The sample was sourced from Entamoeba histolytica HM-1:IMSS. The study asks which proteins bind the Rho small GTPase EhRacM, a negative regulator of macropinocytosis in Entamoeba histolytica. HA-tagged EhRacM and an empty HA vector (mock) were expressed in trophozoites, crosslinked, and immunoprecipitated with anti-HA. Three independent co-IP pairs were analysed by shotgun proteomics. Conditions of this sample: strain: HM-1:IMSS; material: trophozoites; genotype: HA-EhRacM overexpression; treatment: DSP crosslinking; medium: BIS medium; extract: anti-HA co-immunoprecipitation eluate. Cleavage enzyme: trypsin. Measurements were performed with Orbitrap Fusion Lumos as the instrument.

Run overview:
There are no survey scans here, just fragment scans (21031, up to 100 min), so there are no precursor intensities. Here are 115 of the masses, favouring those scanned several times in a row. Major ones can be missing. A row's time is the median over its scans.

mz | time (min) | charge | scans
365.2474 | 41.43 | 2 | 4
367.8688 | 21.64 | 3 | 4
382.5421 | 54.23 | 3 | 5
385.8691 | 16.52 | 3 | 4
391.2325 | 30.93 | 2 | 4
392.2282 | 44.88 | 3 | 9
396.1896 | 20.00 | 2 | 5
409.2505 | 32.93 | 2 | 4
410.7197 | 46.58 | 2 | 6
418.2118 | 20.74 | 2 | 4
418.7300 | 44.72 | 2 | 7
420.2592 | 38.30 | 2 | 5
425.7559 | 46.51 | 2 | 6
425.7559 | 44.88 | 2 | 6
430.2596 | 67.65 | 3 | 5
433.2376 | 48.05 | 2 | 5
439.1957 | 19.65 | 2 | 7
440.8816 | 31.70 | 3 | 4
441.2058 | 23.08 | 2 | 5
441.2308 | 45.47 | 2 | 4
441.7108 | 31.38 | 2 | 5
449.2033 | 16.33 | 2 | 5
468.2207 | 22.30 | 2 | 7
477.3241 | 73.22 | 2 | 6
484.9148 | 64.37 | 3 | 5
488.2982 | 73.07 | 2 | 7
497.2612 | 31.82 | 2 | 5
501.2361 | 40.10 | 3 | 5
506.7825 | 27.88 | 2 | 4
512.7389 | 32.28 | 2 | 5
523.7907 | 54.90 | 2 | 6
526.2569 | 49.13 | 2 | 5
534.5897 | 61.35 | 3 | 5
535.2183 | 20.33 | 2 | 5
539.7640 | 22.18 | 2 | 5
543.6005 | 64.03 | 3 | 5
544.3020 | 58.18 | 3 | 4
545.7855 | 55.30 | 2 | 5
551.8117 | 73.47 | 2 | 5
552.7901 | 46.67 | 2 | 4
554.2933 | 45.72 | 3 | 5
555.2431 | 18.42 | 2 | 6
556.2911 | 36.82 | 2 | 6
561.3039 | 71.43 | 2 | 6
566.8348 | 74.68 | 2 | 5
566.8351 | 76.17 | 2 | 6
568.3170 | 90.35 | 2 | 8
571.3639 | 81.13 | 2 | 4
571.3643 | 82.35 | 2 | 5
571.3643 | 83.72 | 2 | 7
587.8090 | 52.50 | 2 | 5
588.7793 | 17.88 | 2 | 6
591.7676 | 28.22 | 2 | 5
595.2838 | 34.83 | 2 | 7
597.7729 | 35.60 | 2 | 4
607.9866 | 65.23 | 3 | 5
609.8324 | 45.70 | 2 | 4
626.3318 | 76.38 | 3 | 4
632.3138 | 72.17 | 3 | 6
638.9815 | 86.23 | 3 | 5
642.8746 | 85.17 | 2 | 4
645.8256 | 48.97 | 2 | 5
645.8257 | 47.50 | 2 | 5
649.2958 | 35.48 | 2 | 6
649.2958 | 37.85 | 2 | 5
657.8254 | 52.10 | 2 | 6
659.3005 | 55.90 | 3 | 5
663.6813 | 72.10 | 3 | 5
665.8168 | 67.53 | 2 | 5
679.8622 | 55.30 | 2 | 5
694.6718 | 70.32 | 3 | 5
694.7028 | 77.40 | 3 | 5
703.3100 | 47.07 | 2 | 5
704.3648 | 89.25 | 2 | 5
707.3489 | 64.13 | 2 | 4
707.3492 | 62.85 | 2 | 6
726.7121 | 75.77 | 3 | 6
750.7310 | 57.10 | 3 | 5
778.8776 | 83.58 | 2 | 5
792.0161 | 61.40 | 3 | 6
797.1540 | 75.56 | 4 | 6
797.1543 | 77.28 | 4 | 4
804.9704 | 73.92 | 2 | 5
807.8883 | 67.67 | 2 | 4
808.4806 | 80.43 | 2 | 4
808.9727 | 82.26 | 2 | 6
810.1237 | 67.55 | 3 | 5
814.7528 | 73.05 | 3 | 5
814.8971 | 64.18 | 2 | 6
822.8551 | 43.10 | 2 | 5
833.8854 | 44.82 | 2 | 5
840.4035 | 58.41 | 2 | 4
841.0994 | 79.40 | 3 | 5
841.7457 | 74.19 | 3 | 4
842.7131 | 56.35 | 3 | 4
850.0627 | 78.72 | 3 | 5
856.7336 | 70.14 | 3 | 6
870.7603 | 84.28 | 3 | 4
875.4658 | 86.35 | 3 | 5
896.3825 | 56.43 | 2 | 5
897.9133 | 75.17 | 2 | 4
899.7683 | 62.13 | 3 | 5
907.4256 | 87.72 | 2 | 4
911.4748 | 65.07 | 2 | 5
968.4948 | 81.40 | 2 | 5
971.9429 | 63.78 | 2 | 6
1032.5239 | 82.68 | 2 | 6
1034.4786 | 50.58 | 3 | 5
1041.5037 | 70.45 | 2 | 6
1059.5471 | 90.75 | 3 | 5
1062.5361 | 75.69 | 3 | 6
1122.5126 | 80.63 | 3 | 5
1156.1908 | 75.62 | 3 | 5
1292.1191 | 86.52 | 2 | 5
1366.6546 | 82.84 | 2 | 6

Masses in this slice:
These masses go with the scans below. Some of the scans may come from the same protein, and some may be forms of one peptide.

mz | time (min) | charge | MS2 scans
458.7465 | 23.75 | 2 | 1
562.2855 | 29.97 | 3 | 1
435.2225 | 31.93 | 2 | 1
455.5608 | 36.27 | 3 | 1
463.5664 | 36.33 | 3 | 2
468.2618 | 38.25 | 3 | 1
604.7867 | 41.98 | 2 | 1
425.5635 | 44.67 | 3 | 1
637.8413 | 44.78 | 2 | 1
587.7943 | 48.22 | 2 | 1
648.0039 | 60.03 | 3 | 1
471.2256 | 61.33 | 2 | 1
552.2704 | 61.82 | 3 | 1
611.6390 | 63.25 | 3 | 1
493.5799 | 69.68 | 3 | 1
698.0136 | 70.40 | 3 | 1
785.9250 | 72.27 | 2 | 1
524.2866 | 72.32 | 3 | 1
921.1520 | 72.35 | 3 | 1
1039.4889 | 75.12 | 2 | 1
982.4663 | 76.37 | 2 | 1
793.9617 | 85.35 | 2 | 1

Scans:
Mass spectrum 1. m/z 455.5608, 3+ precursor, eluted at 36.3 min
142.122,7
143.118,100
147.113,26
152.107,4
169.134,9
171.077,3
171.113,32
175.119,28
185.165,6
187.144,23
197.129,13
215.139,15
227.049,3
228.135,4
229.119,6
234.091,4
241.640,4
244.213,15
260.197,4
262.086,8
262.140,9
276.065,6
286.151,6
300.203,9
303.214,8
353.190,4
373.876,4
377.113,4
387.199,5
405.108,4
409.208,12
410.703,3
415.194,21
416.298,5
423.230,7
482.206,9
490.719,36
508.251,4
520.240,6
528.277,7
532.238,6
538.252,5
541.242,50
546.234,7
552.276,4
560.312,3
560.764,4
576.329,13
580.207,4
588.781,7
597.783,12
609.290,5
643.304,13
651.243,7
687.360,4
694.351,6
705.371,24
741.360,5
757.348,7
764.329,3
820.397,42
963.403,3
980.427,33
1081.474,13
Peak assignments:
a2	143.118
b2	171.113
y1	175.119
internal LT-CO	187.144
internal LT-H2O	197.129
internal LT	215.139
internal TC[Carbamidomethyl]-CO	234.091
internal TC[Carbamidomethyl]	262.086
internal C[Carbamidomethyl]D	276.065
y2	303.214
y5++	353.190
internal TC[Carbamidomethyl]D	377.113
internal C[Carbamidomethyl]DE	405.108
y6++	410.703
y3	416.298
y7-NH3++	482.206
y7++	490.719
y8-H2O++	532.238
y8++	541.242
y4	576.329
y9-H2O++	588.781
y9++	597.783
y5-H2O	687.360
y5	705.371
y6	820.397
y7-NH3	963.403
y7	980.427
y8	1081.474
Sequences that fit:
#1 AVLTC[Carbamidomethyl]DEC[Carbamidomethyl]LKR 99%
Source protein: phosphoglycerate mutase (2,3-diphosphoglycerate-independent) (EHI_050940, C4LTW4)
Probably co-isolated: REEIDNAEFDK, charge 3, m/z 455.88; its peaks: y1 147.113, y2 262.140, b2 286.151, y3 409.208, b3 415.194, b4 528.277, y4 538.252, y5 609.290, b5 643.304, b6 757.348

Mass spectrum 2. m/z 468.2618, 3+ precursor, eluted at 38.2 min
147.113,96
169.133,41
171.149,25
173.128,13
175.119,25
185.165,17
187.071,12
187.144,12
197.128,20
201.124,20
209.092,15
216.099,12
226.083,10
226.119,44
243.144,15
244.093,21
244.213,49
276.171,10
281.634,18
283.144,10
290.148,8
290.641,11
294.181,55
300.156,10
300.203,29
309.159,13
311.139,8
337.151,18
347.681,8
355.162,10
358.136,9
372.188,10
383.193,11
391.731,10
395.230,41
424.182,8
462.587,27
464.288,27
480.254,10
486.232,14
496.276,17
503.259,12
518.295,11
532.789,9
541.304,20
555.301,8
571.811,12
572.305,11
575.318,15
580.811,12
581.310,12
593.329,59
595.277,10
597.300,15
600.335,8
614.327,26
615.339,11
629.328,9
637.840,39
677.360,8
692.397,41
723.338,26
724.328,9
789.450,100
Peak assignments:
y1	147.113
internal PV-CO	169.133
internal EG	187.071
internal PV	197.128
internal NE-CO	216.099
internal NE-H2O	226.083
b2-NH3	226.119
b2	243.144
internal NE	244.093
y2-H2O	276.171
y2	294.181
internal EGL	300.156
b6-NH3++	347.681
b3-NH3	355.162
internal NEN	358.136
b3	372.188
internal PVEG	383.193
y7++	395.230
precursor-NH3+++	462.587
y4	464.288
b4	486.232
internal PVEGL	496.276
b10++	555.301
y10-H2O++	571.811
y10-NH3++	572.305
y5-H2O	575.318
y5	593.329
b5-NH3	597.300
b5	614.327
y11-NH3++	629.328
y11++	637.840
y6	692.397
y7	789.450
Sequences that fit:
#1 KNENKPVEGLFK 99%
Source protein: very-long-chain (3R)-3-hydroxyacyl-CoA dehydratase (EHI_110570, C4LUA6)

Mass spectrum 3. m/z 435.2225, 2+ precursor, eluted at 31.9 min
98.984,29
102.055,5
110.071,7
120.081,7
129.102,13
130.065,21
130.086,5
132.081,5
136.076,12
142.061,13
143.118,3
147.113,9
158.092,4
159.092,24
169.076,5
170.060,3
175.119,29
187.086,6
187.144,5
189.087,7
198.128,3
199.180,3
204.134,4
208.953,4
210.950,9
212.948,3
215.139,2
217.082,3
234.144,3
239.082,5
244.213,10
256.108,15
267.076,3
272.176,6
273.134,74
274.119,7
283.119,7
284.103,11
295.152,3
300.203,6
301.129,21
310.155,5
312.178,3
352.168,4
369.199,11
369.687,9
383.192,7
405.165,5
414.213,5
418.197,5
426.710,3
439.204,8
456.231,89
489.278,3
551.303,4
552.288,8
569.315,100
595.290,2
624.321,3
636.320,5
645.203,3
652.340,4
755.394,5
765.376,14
Peak assignments:
immonium H	110.071
y1-NH3	158.092
immonium W	159.092
y1	175.119
a2	273.134
b2-H2O	283.119
b2-NH3	284.103
y2-NH3	295.152
b2	301.129
y2	312.178
y3	369.199
y6-NH3++	369.687
b3	414.213
precursor-NH3++	426.710
y4-NH3	439.204
y4	456.231
y5-H2O	551.303
y5-NH3	552.288
y5	569.315
y6	755.394
Sequences that fit:
#1 NWISGHR 99%
Source protein: Proline--tRNA ligase (EHI_040400, C4M2G9)

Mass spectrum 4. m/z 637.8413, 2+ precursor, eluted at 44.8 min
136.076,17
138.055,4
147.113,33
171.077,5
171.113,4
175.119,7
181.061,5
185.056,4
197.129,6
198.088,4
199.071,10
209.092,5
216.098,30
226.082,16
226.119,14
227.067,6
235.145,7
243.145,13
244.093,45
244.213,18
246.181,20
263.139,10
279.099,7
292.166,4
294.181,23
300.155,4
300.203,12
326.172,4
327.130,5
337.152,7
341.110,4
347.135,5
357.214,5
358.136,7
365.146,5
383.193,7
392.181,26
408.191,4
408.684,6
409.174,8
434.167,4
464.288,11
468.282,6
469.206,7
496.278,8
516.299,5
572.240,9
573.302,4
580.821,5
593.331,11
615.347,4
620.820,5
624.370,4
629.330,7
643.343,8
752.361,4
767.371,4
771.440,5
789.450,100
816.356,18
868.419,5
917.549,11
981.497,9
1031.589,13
Relative to scan 2, the neutral mass is about 128.10 Da lighter. Recurring here: that scan's y1, y2, y4, y5 and y7. Shifted by that mass: that scan's b3 to 244.093 (b2 here), b4 to 358.136 (b3 here).
Peak assignments:
y1	147.113
internal GL	171.113
internal PV	197.129
a2	216.098
b2-H2O	226.082
b2-NH3	227.067
internal NK	243.145
b2	244.093
y2	294.181
internal EGL	300.155
internal PVE	326.172
b3-NH3	341.110
b3	358.136
internal PVEG	383.193
y4	464.288
b4-NH3	469.206
internal PVEGL	496.278
y9++	516.299
y10++	580.821
y5	593.331
precursor-NH3++	629.330
internal PVEGLF	643.343
y7-H2O	771.440
y7	789.450
b8	868.419
y8	917.549
b9	981.497
y9	1031.589
Sequences that fit:
#1 NENKPVEGLFK 99%
Source protein: very-long-chain (3R)-3-hydroxyacyl-CoA dehydratase (EHI_110570, C4LUA6)

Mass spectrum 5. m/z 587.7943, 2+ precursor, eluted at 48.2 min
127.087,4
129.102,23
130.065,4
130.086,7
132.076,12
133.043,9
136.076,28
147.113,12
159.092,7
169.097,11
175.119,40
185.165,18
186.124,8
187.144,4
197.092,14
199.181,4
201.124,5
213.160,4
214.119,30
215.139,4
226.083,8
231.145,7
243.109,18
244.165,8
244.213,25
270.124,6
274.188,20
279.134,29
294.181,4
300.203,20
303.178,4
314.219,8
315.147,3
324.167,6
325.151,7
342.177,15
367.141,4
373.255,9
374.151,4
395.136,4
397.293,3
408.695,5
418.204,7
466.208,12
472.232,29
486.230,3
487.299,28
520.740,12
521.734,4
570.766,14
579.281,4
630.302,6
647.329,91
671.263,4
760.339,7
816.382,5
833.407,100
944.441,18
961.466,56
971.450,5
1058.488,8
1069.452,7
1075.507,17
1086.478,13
Peak assignments:
immonium C(cam)	133.043
immonium W	159.092
y1	175.119
a2	186.124
b2-NH3	197.092
b2	214.119
internal NQ	243.109
y2	274.188
internal QW	315.147
y5++	324.167
b3-NH3	325.151
b3	342.177
y3	373.255
internal C[Carbamidomethyl]NV	374.151
y6-NH3++	408.695
y4	487.299
precursor-NH3++	579.281
y5-NH3	630.302
y5	647.329
b5-NH3	671.263
y6-NH3	816.382
y6	833.407
y7-NH3	944.441
y7	961.466
y8-NH3	1058.488
y8	1075.507
Sequences that fit:
#1 VNQWC[Carbamidomethyl]NVVR 99%
Source protein: Proline--tRNA ligase (EHI_040400, C4M2G9)

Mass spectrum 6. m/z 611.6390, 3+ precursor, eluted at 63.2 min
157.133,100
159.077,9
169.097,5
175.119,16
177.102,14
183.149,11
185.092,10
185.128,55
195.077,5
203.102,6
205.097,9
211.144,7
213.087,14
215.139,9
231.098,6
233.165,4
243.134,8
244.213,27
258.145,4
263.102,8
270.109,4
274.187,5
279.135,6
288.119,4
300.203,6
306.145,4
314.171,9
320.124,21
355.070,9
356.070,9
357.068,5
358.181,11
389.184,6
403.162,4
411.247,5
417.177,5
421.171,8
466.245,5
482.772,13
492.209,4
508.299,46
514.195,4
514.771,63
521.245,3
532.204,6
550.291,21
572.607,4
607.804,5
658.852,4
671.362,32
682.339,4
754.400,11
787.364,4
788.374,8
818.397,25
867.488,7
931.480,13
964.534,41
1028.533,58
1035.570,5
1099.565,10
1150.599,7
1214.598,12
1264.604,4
Peak assignments:
a2	157.133
internal TG	159.077
internal AP	169.097
y1	175.119
internal GF-CO	177.102
internal PL-CO	183.149
b2	185.128
internal ET-CO	203.102
internal GF	205.097
internal PL	211.144
internal ET-H2O	213.087
internal LE-CO	215.139
internal ET	231.098
internal LE	243.134
internal FD	263.102
internal ETG-H2O	270.109
y2	274.187
internal ETG	288.119
internal TGF	306.145
b3	314.171
internal GFD	320.124
internal PLM[Oxidation]	358.181
y3	411.247
internal TGFD	421.171
y7++	466.245
y8-CH4SO++	482.772
y4	508.299
y8++	514.771
internal PLM[Oxidation]Y	521.245
y9++	550.291
y10++	607.804
y5	671.362
y6-CH4SO	754.400
b8-H2O	787.364
y6	818.397
y7-CH4SO	867.488
y7	931.480
y8-CH4SO	964.534
y8	1028.533
y9-CH4SO	1035.570
y9	1099.565
y10-CH4SO	1150.599
y10	1214.598
Sequences that fit:
#1 ALETGFDAPLM[Oxidation]YPHVR 99%
Source protein: very-long-chain (3R)-3-hydroxyacyl-CoA dehydratase (EHI_110570, C4LUA6)

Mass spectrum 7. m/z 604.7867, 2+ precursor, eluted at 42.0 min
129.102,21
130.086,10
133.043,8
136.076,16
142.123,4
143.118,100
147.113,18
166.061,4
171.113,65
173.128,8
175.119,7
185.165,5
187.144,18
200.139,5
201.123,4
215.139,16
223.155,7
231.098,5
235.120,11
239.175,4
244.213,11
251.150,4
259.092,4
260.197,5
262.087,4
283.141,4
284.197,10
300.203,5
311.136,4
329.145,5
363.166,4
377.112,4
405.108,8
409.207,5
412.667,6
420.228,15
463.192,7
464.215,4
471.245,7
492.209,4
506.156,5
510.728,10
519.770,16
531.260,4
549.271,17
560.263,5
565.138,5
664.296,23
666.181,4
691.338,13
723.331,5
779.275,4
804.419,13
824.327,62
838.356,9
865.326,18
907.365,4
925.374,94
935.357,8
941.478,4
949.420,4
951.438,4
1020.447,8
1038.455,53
Relative to scan 1, this peptide measures about 156.10 Da lighter. The peaks in common include scan 1's b2. Moved by the same mass: that scan's y2 to 147.113 (y1 here), y3 to 260.197 (y2 here), y4 to 420.228 (y3 here), y5 to 549.271 (y4 here), y6 to 664.296 (y5 here).
Peak assignments:
y1-H2O	129.102
y1-NH3	130.086
immonium C(cam)	133.043
a2	143.118
y1	147.113
b2	171.113
internal LT-CO	187.144
internal LT	215.139
y2	260.197
internal TC[Carbamidomethyl]	262.087
b3	284.197
internal TC[Carbamidomethyl]D	377.112
internal C[Carbamidomethyl]DE	405.108
y6++	412.667
y3	420.228
y7++	463.192
internal TC[Carbamidomethyl]DE	506.156
y8-H2O++	510.728
y4-H2O	531.260
y4	549.271
y9-H2O++	560.263
internal C[Carbamidomethyl]DEC[Carbamidomethyl]	565.138
y5	664.296
y6	824.327
y7-H2O	907.365
y7	925.374
y8-H2O	1020.447
y8	1038.455
Sequences that fit:
#1 AVLTC[Carbamidomethyl]DEC[Carbamidomethyl]LK 99%
Source protein: phosphoglycerate mutase (2,3-diphosphoglycerate-independent) (EHI_050940, C4LTW4)

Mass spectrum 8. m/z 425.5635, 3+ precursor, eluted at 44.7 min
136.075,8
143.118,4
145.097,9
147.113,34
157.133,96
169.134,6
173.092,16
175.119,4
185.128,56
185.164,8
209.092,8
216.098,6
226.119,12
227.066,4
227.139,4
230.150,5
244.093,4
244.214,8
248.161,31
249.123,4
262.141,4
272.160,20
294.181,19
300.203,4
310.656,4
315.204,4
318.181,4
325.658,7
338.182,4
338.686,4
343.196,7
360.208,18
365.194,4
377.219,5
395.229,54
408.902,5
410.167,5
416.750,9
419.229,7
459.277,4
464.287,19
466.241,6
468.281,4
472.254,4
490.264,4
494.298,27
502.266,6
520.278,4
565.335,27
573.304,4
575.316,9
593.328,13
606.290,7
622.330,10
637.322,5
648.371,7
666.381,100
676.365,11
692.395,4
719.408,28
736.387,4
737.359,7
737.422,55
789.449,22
The same neutral mass as scan 4, in a different charge state and at about the same time. The peaks in common include scan 4's b2, y1, y2, y4, y5 and y7.
Peak assignments:
y1	147.113
a2	216.098
b2-NH3	227.066
b2	244.093
y2	294.181
internal GLF	318.181
y7++	395.229
y8++	459.277
y4	464.287
y5-H2O	575.316
y5	593.328
y6	692.395
y7	789.449
Sequences that fit:
#1 NENKPVEGLFK 99%
Source protein: very-long-chain (3R)-3-hydroxyacyl-CoA dehydratase (EHI_110570, C4LUA6)
Probably co-isolated: LATAVFTK, charge 2, m/z 425.76; its peaks: b2 185.128, y2 248.161, y4 494.298, y5 565.335, y6 666.381, y7 737.422

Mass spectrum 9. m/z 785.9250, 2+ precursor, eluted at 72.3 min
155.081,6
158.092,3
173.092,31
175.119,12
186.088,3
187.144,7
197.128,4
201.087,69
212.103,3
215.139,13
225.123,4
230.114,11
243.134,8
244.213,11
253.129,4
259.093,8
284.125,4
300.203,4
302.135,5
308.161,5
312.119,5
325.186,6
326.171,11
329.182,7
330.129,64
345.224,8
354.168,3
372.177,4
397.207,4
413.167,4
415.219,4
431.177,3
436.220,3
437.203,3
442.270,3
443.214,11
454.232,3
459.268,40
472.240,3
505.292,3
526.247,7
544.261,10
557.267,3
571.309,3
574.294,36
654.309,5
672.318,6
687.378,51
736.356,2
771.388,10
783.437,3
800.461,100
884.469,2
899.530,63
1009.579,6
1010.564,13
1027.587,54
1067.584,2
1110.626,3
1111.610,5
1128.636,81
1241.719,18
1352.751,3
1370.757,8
Peak assignments:
y1-NH3	158.092
a2	173.092
y1	175.119
internal LT-CO	187.144
internal LT-H2O	197.128
b2	201.087
internal TQ-H2O	212.103
internal LT	215.139
internal EL-H2O	225.123
internal TQ	230.114
internal EL	243.134
internal EE	259.093
a3	302.135
b3-H2O	312.119
internal TQV	329.182
b3	330.129
y3	345.224
internal EEL-H2O	354.168
internal EEL	372.177
a4	415.219
b4	443.214
y4	459.268
internal ELTQ	472.240
y9-H2O++	505.292
b5-H2O	526.247
b5	544.261
y5-NH3	557.267
y5	574.294
b6-H2O	654.309
b6	672.318
y6	687.378
b7	771.388
y7-NH3	783.437
y7	800.461
b8	884.469
y8	899.530
y9-H2O	1009.579
y9-NH3	1010.564
y9	1027.587
y10-H2O	1110.626
y10-NH3	1111.610
y10	1128.636
y11	1241.719
y12-H2O	1352.751
y12	1370.757
Sequences that fit:
#1 AEELTQVLIDNGIR 99%
Source protein: Proline--tRNA ligase (EHI_040400, C4M2G9)

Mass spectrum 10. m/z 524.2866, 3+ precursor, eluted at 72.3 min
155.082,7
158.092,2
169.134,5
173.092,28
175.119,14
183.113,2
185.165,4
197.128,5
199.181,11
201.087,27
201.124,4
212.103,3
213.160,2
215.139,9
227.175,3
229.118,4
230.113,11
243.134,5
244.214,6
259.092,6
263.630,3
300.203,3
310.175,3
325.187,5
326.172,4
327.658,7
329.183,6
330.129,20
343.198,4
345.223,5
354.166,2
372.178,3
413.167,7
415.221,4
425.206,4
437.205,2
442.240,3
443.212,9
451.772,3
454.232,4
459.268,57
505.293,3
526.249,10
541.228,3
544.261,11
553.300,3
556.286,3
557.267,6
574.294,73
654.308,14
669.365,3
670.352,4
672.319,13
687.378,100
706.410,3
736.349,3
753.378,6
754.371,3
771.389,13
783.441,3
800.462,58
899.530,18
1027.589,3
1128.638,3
The same neutral mass as scan 9, in a different charge state and at about the same time. Shared peaks include that scan's y3, y4, y5, y6, y7, y8, y9 and y10.
Peak assignments:
y1-NH3	158.092
a2	173.092
y1	175.119
internal VL-CO	185.165
internal LT-H2O	197.128
internal LI-CO	199.181
b2	201.087
internal ID-CO	201.124
internal TQ-H2O	212.103
internal VL	213.160
internal LT	215.139
internal LI	227.175
internal ID	229.118
internal TQ	230.113
internal EL	243.134
internal EE	259.092
internal LTQ-H2O	325.187
internal TQV	329.183
b3	330.129
internal LTQ	343.198
y3	345.223
internal EEL-H2O	354.166
internal EEL	372.178
a4	415.221
b4-H2O	425.206
y4-NH3	442.240
b4	443.212
y4	459.268
y9-H2O++	505.293
b5-H2O	526.249
b5	544.261
y5-H2O	556.286
y5-NH3	557.267
y5	574.294
b6-H2O	654.308
y6-H2O	669.365
y6-NH3	670.352
b6	672.319
y6	687.378
b7-H2O	753.378
b7	771.389
y7-NH3	783.441
y7	800.462
y8	899.530
y9	1027.589
y10	1128.638
Sequences that fit:
#1 AEELTQVLIDNGIR 99%
Source protein: Proline--tRNA ligase (EHI_040400, C4M2G9)

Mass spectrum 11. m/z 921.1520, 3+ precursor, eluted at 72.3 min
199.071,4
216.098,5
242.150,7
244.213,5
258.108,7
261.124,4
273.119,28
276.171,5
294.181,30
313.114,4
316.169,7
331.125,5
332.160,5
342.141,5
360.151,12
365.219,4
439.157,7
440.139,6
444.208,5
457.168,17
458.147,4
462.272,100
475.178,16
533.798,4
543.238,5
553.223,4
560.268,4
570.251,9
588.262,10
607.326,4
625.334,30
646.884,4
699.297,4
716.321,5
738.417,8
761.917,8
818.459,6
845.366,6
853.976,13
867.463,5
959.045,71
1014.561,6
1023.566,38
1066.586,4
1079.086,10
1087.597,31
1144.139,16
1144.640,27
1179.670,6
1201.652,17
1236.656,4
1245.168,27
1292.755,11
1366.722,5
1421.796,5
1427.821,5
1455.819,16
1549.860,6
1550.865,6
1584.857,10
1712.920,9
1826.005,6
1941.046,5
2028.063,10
Peak assignments:
internal QS	216.098
internal LQ	242.150
internal QE	258.108
internal YP	261.124
b3	273.119
y2-H2O	276.171
y2	294.181
internal QSD-H2O	313.114
internal QSD	331.125
internal YPA	332.160
b4-H2O	342.141
b4	360.151
y3	365.219
internal QSDL	444.208
b5-H2O	457.168
b5-NH3	458.147
y4	462.272
b5	475.178
a6	560.268
b6-H2O	570.251
b6	588.262
y5	625.334
b7-NH3	699.297
b7	716.321
y6	738.417
y13++	761.917
y14++	818.459
b8	845.366
y15++	853.976
y17++	959.045
y18-H2O++	1014.561
y18++	1023.566
y19-NH3++	1079.086
y19++	1087.597
y20++	1144.139
y20++ isotope	1144.640
y21++	1201.652
y22-NH3++	1236.656
y22++	1245.168
y12	1366.722
Sequences that fit:
#1 SGQSDLQEPIALRPTSETIIYPAFK 99%
Source protein: Proline--tRNA ligase (EHI_040400, C4M2G9)

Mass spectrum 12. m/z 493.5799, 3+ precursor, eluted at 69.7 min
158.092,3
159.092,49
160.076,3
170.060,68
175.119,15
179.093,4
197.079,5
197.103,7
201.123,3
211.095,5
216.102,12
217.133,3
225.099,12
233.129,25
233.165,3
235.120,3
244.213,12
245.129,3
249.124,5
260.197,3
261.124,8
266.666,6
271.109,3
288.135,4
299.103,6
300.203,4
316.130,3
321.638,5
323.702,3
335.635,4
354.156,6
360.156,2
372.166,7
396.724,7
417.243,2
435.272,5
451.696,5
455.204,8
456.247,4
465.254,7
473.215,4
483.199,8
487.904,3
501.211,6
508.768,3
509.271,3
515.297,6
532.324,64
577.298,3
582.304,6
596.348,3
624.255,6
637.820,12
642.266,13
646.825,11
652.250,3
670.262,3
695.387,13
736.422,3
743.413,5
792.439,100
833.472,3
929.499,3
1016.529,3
Peak assignments:
y1-NH3	158.092
immonium W	159.092
y1	175.119
internal SH-CO	197.103
internal PF-CO	217.133
internal SH	225.099
internal PY-CO	233.129
internal HP	235.120
internal PF	245.129
internal PY	261.124
y4++	266.666
a2	288.135
b2	316.130
internal FSH-H2O	354.156
internal FSH	372.166
y6++	396.724
y3	435.272
y7++	465.254
precursor-NH3+++	487.904
internal EFSH	501.211
y8++	508.768
y8++ isotope	509.271
y4-NH3	515.297
y4	532.324
y9++	582.304
y10-H2O++	637.820
y10++	646.825
y5	695.387
y6	792.439
y7	929.499
y8	1016.529
Sequences that fit:
#1 WEFSHPYPFIR 99%
Source protein: Proline--tRNA ligase (EHI_040400, C4M2G9)

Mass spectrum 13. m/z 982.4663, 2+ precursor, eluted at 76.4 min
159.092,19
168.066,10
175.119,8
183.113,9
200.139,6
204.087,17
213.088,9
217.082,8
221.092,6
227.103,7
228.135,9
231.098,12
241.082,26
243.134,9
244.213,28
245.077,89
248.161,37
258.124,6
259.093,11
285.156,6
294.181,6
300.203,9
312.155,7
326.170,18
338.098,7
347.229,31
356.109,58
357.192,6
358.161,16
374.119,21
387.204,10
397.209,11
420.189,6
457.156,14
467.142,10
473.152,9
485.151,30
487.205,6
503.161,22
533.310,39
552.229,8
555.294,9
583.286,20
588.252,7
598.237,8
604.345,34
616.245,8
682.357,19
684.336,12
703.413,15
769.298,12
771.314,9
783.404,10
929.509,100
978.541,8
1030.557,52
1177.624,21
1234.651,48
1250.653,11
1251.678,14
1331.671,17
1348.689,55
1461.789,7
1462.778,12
Peak assignments:
immonium W	159.092
internal LN-CO	200.139
internal ED-CO	217.082
internal PE	227.103
internal LN	228.135
a2	231.098
b2-H2O	241.082
internal EL	243.134
internal ED	245.077
y2	248.161
internal AW	258.124
b2	259.093
internal LNG	285.156
internal PEV	326.170
y3	347.229
b3-H2O	356.109
internal VAW	357.192
internal DEL	358.161
b3	374.119
internal WVT	387.204
internal PEVA	397.209
internal NGFT	420.189
b4-H2O	485.151
internal EDEL	487.205
b4	503.161
y4	533.310
internal PEVAW	583.286
a5	588.252
b5-H2O	598.237
y5	604.345
b5	616.245
internal PEVAWV	682.357
y6	703.413
b7-H2O	769.298
y8	929.509
y9	1030.557
y10	1177.624
y11	1234.651
y12-NH3	1331.671
y12	1348.689
Sequences that fit:
#1 EEDELNGFTPEVAWVTK 99%
Source protein: Proline--tRNA ligase (EHI_040400, C4M2G9)

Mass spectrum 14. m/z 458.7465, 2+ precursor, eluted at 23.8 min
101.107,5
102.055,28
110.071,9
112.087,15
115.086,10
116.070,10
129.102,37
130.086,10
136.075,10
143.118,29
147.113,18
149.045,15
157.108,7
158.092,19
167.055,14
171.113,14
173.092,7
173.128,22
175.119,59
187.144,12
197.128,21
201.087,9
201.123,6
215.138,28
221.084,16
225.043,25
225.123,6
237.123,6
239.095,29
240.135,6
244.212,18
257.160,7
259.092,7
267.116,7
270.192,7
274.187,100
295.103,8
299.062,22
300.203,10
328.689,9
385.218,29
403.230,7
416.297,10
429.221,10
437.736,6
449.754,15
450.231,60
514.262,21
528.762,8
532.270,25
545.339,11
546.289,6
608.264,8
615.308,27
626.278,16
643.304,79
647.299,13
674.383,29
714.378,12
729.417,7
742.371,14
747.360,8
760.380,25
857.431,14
Peak assignments:
immonium E	102.055
immonium R-NH3	112.087
y1-H2O	157.108
y1-NH3	158.092
y1	175.119
y2-NH3	257.160
internal EE	259.092
b2	270.192
y2	274.187
b3	385.218
y3	403.230
precursor-NH3++	450.231
b4	514.262
y4	532.270
a5	615.308
b5-NH3	626.278
b5	643.304
y5	647.299
a6	714.378
b6	742.371
y6	760.380
Sequences that fit:
#1 RLDEEVR 99%
Source protein: phosphoglycerate mutase (2,3-diphosphoglycerate-independent) (EHI_050940, C4LTW4)

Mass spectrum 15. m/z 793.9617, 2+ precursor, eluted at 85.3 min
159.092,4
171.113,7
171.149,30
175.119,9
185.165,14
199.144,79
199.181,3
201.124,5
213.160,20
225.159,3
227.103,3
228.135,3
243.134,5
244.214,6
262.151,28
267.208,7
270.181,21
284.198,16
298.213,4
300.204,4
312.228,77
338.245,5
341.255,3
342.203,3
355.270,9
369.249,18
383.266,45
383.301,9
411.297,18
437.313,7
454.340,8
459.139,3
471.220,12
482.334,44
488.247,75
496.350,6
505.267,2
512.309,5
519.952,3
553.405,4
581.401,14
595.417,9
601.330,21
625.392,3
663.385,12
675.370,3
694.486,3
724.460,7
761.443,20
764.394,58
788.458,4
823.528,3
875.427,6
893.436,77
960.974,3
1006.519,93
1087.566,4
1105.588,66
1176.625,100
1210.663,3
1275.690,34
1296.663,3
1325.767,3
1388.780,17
Peak assignments:
internal VA	171.113
a2	171.149
y1	175.119
internal VL-CO	185.165
b2	199.144
internal VL	213.160
internal PE	227.103
internal LE	243.134
y2	262.151
internal VAV	270.181
internal LVA	284.198
b3	312.228
internal VLE	342.203
internal VLVA	383.266
a4	383.301
b4	411.297
a5	454.340
y4-NH3	471.220
b5	482.334
y4	488.247
internal VLEY	505.267
a6	553.405
b6	581.401
y5	601.330
b7	694.486
y6	764.394
b8	823.528
y7-H2O	875.427
y7	893.436
y8	1006.519
y9	1105.588
y10	1176.625
y11	1275.690
b12	1325.767
y12	1388.780
Sequences that fit:
#1 VVLVAVLEYIPESR 99%
Source protein: very-long-chain (3R)-3-hydroxyacyl-CoA dehydratase (EHI_110570, C4LUA6)

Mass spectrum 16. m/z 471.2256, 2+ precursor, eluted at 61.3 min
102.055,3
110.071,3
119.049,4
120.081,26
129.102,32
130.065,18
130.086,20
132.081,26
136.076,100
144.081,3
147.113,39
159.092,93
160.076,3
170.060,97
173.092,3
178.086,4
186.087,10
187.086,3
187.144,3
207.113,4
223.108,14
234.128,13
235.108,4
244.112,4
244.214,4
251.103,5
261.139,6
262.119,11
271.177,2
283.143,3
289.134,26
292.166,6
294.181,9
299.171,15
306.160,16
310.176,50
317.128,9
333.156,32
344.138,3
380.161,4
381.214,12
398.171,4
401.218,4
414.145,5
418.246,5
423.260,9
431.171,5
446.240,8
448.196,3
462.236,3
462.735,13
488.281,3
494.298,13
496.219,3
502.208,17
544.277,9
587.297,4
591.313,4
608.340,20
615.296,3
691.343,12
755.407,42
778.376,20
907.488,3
Peak assignments:
immonium F	120.081
y1-H2O	129.102
y1-NH3	130.086
immonium Y	136.076
y1	147.113
a2	223.108
b2	251.103
y2	294.181
b3-H2O	380.161
y3	381.214
b3	398.171
y4	544.277
y5	691.343
y6	778.376
Sequences that fit:
#1 YSFYSFK 99%
Source protein: very-long-chain (3R)-3-hydroxyacyl-CoA dehydratase (EHI_110570, C4LUA6)
Probably co-isolated: WFNAIYK, charge 2, m/z 471.25; its peaks: y2 310.176, y3 423.260, b3 448.196, y4 494.298, y5 608.340, y6 755.407

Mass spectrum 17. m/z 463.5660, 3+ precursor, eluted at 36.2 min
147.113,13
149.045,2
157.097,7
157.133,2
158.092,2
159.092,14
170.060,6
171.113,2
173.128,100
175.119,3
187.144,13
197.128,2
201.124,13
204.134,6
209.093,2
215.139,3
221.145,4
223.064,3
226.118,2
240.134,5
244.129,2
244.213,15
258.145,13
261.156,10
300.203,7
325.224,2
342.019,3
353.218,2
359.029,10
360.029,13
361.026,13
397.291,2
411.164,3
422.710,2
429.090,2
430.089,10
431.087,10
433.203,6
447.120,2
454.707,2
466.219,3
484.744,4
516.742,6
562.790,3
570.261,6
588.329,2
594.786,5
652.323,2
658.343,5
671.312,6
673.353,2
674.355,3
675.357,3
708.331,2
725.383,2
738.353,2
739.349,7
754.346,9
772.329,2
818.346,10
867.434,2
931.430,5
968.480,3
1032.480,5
Peak assignments:
y1	147.113
internal GV	157.097
internal IG	171.113
a2	173.128
internal TI-CO	187.144
internal TI-H2O	197.128
b2	201.124
internal TI	215.139
b3-H2O	240.134
y2-NH3	244.129
b3	258.145
y2	261.156
internal THGD	411.164
y4	433.203
y8++	466.219
y9-CH4SO++	484.744
y9++	516.742
y11-CH4SO++	562.790
y5	570.261
y11++	594.786
y6	671.312
y7-CH4SO	754.346
y7	818.346
y8-CH4SO	867.434
y8	931.430
y9-CH4SO	968.480
y9	1032.480
Sequences that fit:
#1 SIGVTIM[Oxidation]THGDNK 99%
Source protein: Proline--tRNA ligase (EHI_040400, C4M2G9)

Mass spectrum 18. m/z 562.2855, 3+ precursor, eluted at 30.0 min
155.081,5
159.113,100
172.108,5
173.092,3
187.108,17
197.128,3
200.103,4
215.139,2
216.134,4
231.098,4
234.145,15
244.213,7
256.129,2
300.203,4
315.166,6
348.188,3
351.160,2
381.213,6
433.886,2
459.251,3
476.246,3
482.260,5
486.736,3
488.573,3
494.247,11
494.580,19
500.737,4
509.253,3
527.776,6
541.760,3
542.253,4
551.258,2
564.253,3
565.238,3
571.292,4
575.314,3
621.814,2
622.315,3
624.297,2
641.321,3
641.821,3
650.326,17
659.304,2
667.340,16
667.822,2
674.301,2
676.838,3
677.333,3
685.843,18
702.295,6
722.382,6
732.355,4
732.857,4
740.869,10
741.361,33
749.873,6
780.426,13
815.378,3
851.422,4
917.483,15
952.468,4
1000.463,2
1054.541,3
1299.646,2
Peak assignments:
a2	159.113
internal QA-CO	172.108
b2	187.108
internal QA	200.103
y2-H2O	216.134
y2	234.145
b3	315.166
y3	381.213
y4	482.260
y9++	527.776
y10++	571.292
y11++	621.814
y11++ isotope	622.315
y12-H2O++	641.321
y12-H2O++ isotope	641.821
y12++	650.326
y6	667.340
y13-H2O++	676.838
y13-NH3++	677.333
y13++	685.843
y14-H2O++	740.869
y14-NH3++	741.361
y14++	749.873
y7	780.426
y8	917.483
y9	1054.541
y12	1299.646
Sequences that fit:
#1 SVQAGTSHHLGQTFSK 99%
Source protein: Proline--tRNA ligase (EHI_040400, C4M2G9)

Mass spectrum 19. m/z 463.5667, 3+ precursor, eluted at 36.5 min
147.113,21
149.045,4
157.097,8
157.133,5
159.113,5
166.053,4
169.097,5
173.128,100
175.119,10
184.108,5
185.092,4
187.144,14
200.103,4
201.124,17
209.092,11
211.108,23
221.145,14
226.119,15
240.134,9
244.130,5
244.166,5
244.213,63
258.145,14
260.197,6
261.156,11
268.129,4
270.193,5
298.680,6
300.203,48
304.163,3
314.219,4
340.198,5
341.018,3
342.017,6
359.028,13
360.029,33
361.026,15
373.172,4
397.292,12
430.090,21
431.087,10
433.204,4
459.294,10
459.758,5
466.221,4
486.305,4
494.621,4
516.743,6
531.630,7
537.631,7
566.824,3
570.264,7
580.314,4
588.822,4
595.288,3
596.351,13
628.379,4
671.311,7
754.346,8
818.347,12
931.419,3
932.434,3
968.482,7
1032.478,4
The same precursor as scan 17 and at about the same time. Recurring here: that scan's y2, y4, y5, y6, y7, y8++, y9 and y9++.
Peak assignments:
y1	147.113
a2	173.128
b2	201.124
b3-H2O	240.134
y2-NH3	244.130
b3	258.145
y2	261.156
y4	433.204
y8++	466.221
y9++	516.743
y5	570.264
y6	671.311
y7-CH4SO	754.346
y7	818.347
y9-CH4SO	968.482
y9	1032.478
Sequences that fit:
#1 SIGVTIM[Oxidation]THGDNK 99%
Source protein: Proline--tRNA ligase (EHI_040400, C4M2G9)

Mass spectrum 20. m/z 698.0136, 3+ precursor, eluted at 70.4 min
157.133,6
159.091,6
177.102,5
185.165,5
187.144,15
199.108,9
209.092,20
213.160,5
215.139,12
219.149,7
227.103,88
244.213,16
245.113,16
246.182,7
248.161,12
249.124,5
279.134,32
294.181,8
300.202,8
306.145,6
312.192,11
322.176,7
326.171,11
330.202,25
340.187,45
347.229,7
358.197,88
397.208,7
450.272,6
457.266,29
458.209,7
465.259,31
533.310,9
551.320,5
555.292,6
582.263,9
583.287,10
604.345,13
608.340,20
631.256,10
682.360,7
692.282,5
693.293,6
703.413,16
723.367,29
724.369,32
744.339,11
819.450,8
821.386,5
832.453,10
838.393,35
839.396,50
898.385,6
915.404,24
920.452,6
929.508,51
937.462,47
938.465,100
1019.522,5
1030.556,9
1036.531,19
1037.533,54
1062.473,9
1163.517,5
Compared with scan 13, the neutral mass is about 128.10 Da heavier. Recurring here: that scan's y2, y3, y4, y5, y6, y8 and y9. Moved by the same mass: scan 13's b4 to 631.256 (b5 here), b5 to 744.339 (b6 here).
Peak assignments:
immonium W	159.091
y2	248.161
internal GFT	306.145
internal PEV	326.171
y3-NH3	330.202
y3	347.229
internal PEVA	397.208
b8++	458.209
y8++	465.259
y4	533.310
b10++	582.263
internal PEVAW	583.287
y5	604.345
b5	631.256
internal PEVAWV	682.360
y6	703.413
b6	744.339
y7	832.453
b8-NH3	898.385
b8	915.404
y8	929.508
y9	1030.556
b9	1062.473
b10	1163.517
Sequences that fit:
#1 KEEDELNGFTPEVAWVTK 99%
Source protein: Proline--tRNA ligase (EHI_040400, C4M2G9)

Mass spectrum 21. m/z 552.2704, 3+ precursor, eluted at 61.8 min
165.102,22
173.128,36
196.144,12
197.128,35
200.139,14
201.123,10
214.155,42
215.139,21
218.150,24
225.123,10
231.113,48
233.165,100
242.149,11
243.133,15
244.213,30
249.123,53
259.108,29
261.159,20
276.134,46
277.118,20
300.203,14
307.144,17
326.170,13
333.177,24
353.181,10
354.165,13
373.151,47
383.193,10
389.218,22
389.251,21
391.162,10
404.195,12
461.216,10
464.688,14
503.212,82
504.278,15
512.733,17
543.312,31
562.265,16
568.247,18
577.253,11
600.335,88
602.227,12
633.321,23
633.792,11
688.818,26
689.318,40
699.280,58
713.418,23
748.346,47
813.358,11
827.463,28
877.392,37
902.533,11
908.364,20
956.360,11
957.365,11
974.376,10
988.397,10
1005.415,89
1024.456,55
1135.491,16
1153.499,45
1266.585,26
Peak assignments:
a2	233.165
b2	261.159
b3	389.218
y3	389.251
y4	504.278
y8++	512.733
y9-H2O++	568.247
y9++	577.253
y5	633.321
y10++	633.792
y11-H2O++	688.818
y11-NH3++	689.318
y6	748.346
y7	877.392
y8	1024.456
y9-H2O	1135.491
y9	1153.499
y10	1266.585
Sequences that fit:
#1 LFQIEFEDEDNKK 99%
Source protein: Proline--tRNA ligase (EHI_040400, C4M2G9)

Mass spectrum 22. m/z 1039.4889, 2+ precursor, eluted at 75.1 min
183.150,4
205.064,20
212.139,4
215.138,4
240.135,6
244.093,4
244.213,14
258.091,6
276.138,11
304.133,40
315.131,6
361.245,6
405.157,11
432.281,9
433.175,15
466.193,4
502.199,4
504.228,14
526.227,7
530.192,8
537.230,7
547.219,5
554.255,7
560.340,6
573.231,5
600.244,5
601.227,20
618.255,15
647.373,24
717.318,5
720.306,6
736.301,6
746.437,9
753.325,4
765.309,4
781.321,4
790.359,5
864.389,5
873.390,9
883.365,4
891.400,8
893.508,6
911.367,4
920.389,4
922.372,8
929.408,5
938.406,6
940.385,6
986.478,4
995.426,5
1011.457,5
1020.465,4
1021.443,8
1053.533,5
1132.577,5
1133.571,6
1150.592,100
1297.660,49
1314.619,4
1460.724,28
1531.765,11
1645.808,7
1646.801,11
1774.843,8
Peak assignments:
b2	205.064
internal TL	215.138
b3-CH4SO	240.135
internal EN	244.093
internal PC[Carbamidomethyl]	258.091
a3	276.138
b3	304.133
internal ENA	315.131
y3	361.245
internal FPC[Carbamidomethyl]	405.157
y4	432.281
b4	433.175
internal PC[Carbamidomethyl]FV	504.228
b5-NH3	530.192
b5	547.219
b6-CH4SO	554.255
y5	560.340
b6-H2O	600.244
b6-NH3	601.227
b6	618.255
y6	647.373
b7-CH4SO	717.318
y7	746.437
a7	753.325
b7	781.321
b8-CH4SO	864.389
y8	893.508
b8-NH3	911.367
y9	1053.533
y10-H2O	1132.577
y10-NH3	1133.571
y10	1150.592
y11	1297.660
y12	1460.724
y13	1531.765
y14	1645.808
y14 isotope	1646.801
y15	1774.843
Sequences that fit:
#1 M[Oxidation]GVENAYFPC[Carbamidomethyl]FVSQATLK 99%
Source protein: Proline--tRNA ligase (EHI_040400, C4M2G9)

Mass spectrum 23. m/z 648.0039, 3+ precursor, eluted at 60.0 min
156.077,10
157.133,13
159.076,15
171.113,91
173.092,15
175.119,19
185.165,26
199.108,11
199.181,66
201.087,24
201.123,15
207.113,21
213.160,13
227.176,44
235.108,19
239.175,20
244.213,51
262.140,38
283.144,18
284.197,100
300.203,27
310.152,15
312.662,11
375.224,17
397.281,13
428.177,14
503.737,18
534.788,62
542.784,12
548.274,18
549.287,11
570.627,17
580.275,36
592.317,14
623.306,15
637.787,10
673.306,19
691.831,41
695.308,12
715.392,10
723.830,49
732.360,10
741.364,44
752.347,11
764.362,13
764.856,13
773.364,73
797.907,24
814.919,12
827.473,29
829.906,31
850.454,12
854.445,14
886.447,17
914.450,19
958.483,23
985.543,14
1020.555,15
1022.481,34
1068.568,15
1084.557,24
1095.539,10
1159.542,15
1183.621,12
Peak assignments:
b2	171.113
y2	262.140
b3	284.197
y3	375.224
b4	397.281
y10-CH4SO++	548.274
y10++	580.275
y5	623.306
y11++	637.787
y12++	673.306
y13-CH4SO++	691.831
y13++	723.830
y14-CH4SO++	741.364
y6	752.347
y14-H2O++	764.362
y14-NH3++	764.856
y14++	773.364
y15-CH4SO++	797.907
y15++	829.906
y16-CH4SO++	854.445
y16++	886.447
y9-CH4SO	958.483
y9	1022.481
y10-CH4SO	1095.539
y10	1159.542
Sequences that fit:
#1 GILLVTADHGNVETM[Oxidation]LDK 99%
Source protein: phosphoglycerate mutase (2,3-diphosphoglycerate-independent) (EHI_050940, C4LTW4)

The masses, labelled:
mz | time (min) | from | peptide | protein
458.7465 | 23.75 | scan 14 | RLDEEVR | phosphoglycerate mutase (2,3-diphosphoglycerate-independent) (C4LTW4)
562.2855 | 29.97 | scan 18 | SVQAGTSHHLGQTFSK | Proline--tRNA ligase (C4M2G9)
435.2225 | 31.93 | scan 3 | NWISGHR | Proline--tRNA ligase (C4M2G9)
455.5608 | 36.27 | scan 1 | AVLTC[Carbamidomethyl]DEC[Carbamidomethyl]LKR | phosphoglycerate mutase (2,3-diphosphoglycerate-independent) (C4LTW4)
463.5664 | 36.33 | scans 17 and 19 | SIGVTIM[Oxidation]THGDNK | Proline--tRNA ligase (C4M2G9)
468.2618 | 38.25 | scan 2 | KNENKPVEGLFK | very-long-chain (3R)-3-hydroxyacyl-CoA dehydratase (C4LUA6)
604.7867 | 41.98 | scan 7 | AVLTC[Carbamidomethyl]DEC[Carbamidomethyl]LK | phosphoglycerate mutase (2,3-diphosphoglycerate-independent) (C4LTW4)
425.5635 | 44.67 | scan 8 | NENKPVEGLFK | very-long-chain (3R)-3-hydroxyacyl-CoA dehydratase (C4LUA6)
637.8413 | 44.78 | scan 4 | NENKPVEGLFK | very-long-chain (3R)-3-hydroxyacyl-CoA dehydratase (C4LUA6)
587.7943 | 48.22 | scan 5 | VNQWC[Carbamidomethyl]NVVR | Proline--tRNA ligase (C4M2G9)
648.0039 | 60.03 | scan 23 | GILLVTADHGNVETM[Oxidation]LDK | phosphoglycerate mutase (2,3-diphosphoglycerate-independent) (C4LTW4)
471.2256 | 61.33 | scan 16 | YSFYSFK | very-long-chain (3R)-3-hydroxyacyl-CoA dehydratase (C4LUA6)
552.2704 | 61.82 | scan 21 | LFQIEFEDEDNKK | Proline--tRNA ligase (C4M2G9)
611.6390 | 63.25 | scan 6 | ALETGFDAPLM[Oxidation]YPHVR | very-long-chain (3R)-3-hydroxyacyl-CoA dehydratase (C4LUA6)
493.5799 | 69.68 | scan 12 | WEFSHPYPFIR | Proline--tRNA ligase (C4M2G9)
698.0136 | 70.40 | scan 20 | KEEDELNGFTPEVAWVTK | Proline--tRNA ligase (C4M2G9)
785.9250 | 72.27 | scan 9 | AEELTQVLIDNGIR | Proline--tRNA ligase (C4M2G9)
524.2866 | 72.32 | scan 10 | AEELTQVLIDNGIR | Proline--tRNA ligase (C4M2G9)
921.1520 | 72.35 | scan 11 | SGQSDLQEPIALRPTSETIIYPAFK | Proline--tRNA ligase (C4M2G9)
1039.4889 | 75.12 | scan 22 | M[Oxidation]GVENAYFPC[Carbamidomethyl]FVSQATLK | Proline--tRNA ligase (C4M2G9)
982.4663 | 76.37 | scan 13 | EEDELNGFTPEVAWVTK | Proline--tRNA ligase (C4M2G9)
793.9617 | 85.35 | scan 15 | VVLVAVLEYIPESR | very-long-chain (3R)-3-hydroxyacyl-CoA dehydratase (C4LUA6)

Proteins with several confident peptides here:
- Scans 1, 7, 14 and 23: 4 peptides of phosphoglycerate mutase (2,3-diphosphoglycerate-independent) (EHI_050940, C4LTW4). These scans cover residues 454-470 and 474-491 of its 555 residues.
- Scans 2, 4, 6, 8, 15 and 16: 5 peptides of very-long-chain (3R)-3-hydroxyacyl-CoA dehydratase (EHI_110570, C4LUA6). These scans cover residues 30-45, 82-95, 114-120 and 204-215 of its 218 residues.
- Scans 3, 5, 9, 10, 11, 12, 13, 17, 18, 19, 20, 21 and 22: 11 peptides of Proline--tRNA ligase (EHI_040400, C4M2G9). These scans cover residues 94-161, 167-186, 258-286, 300-312 and 344-357 of its 536 residues.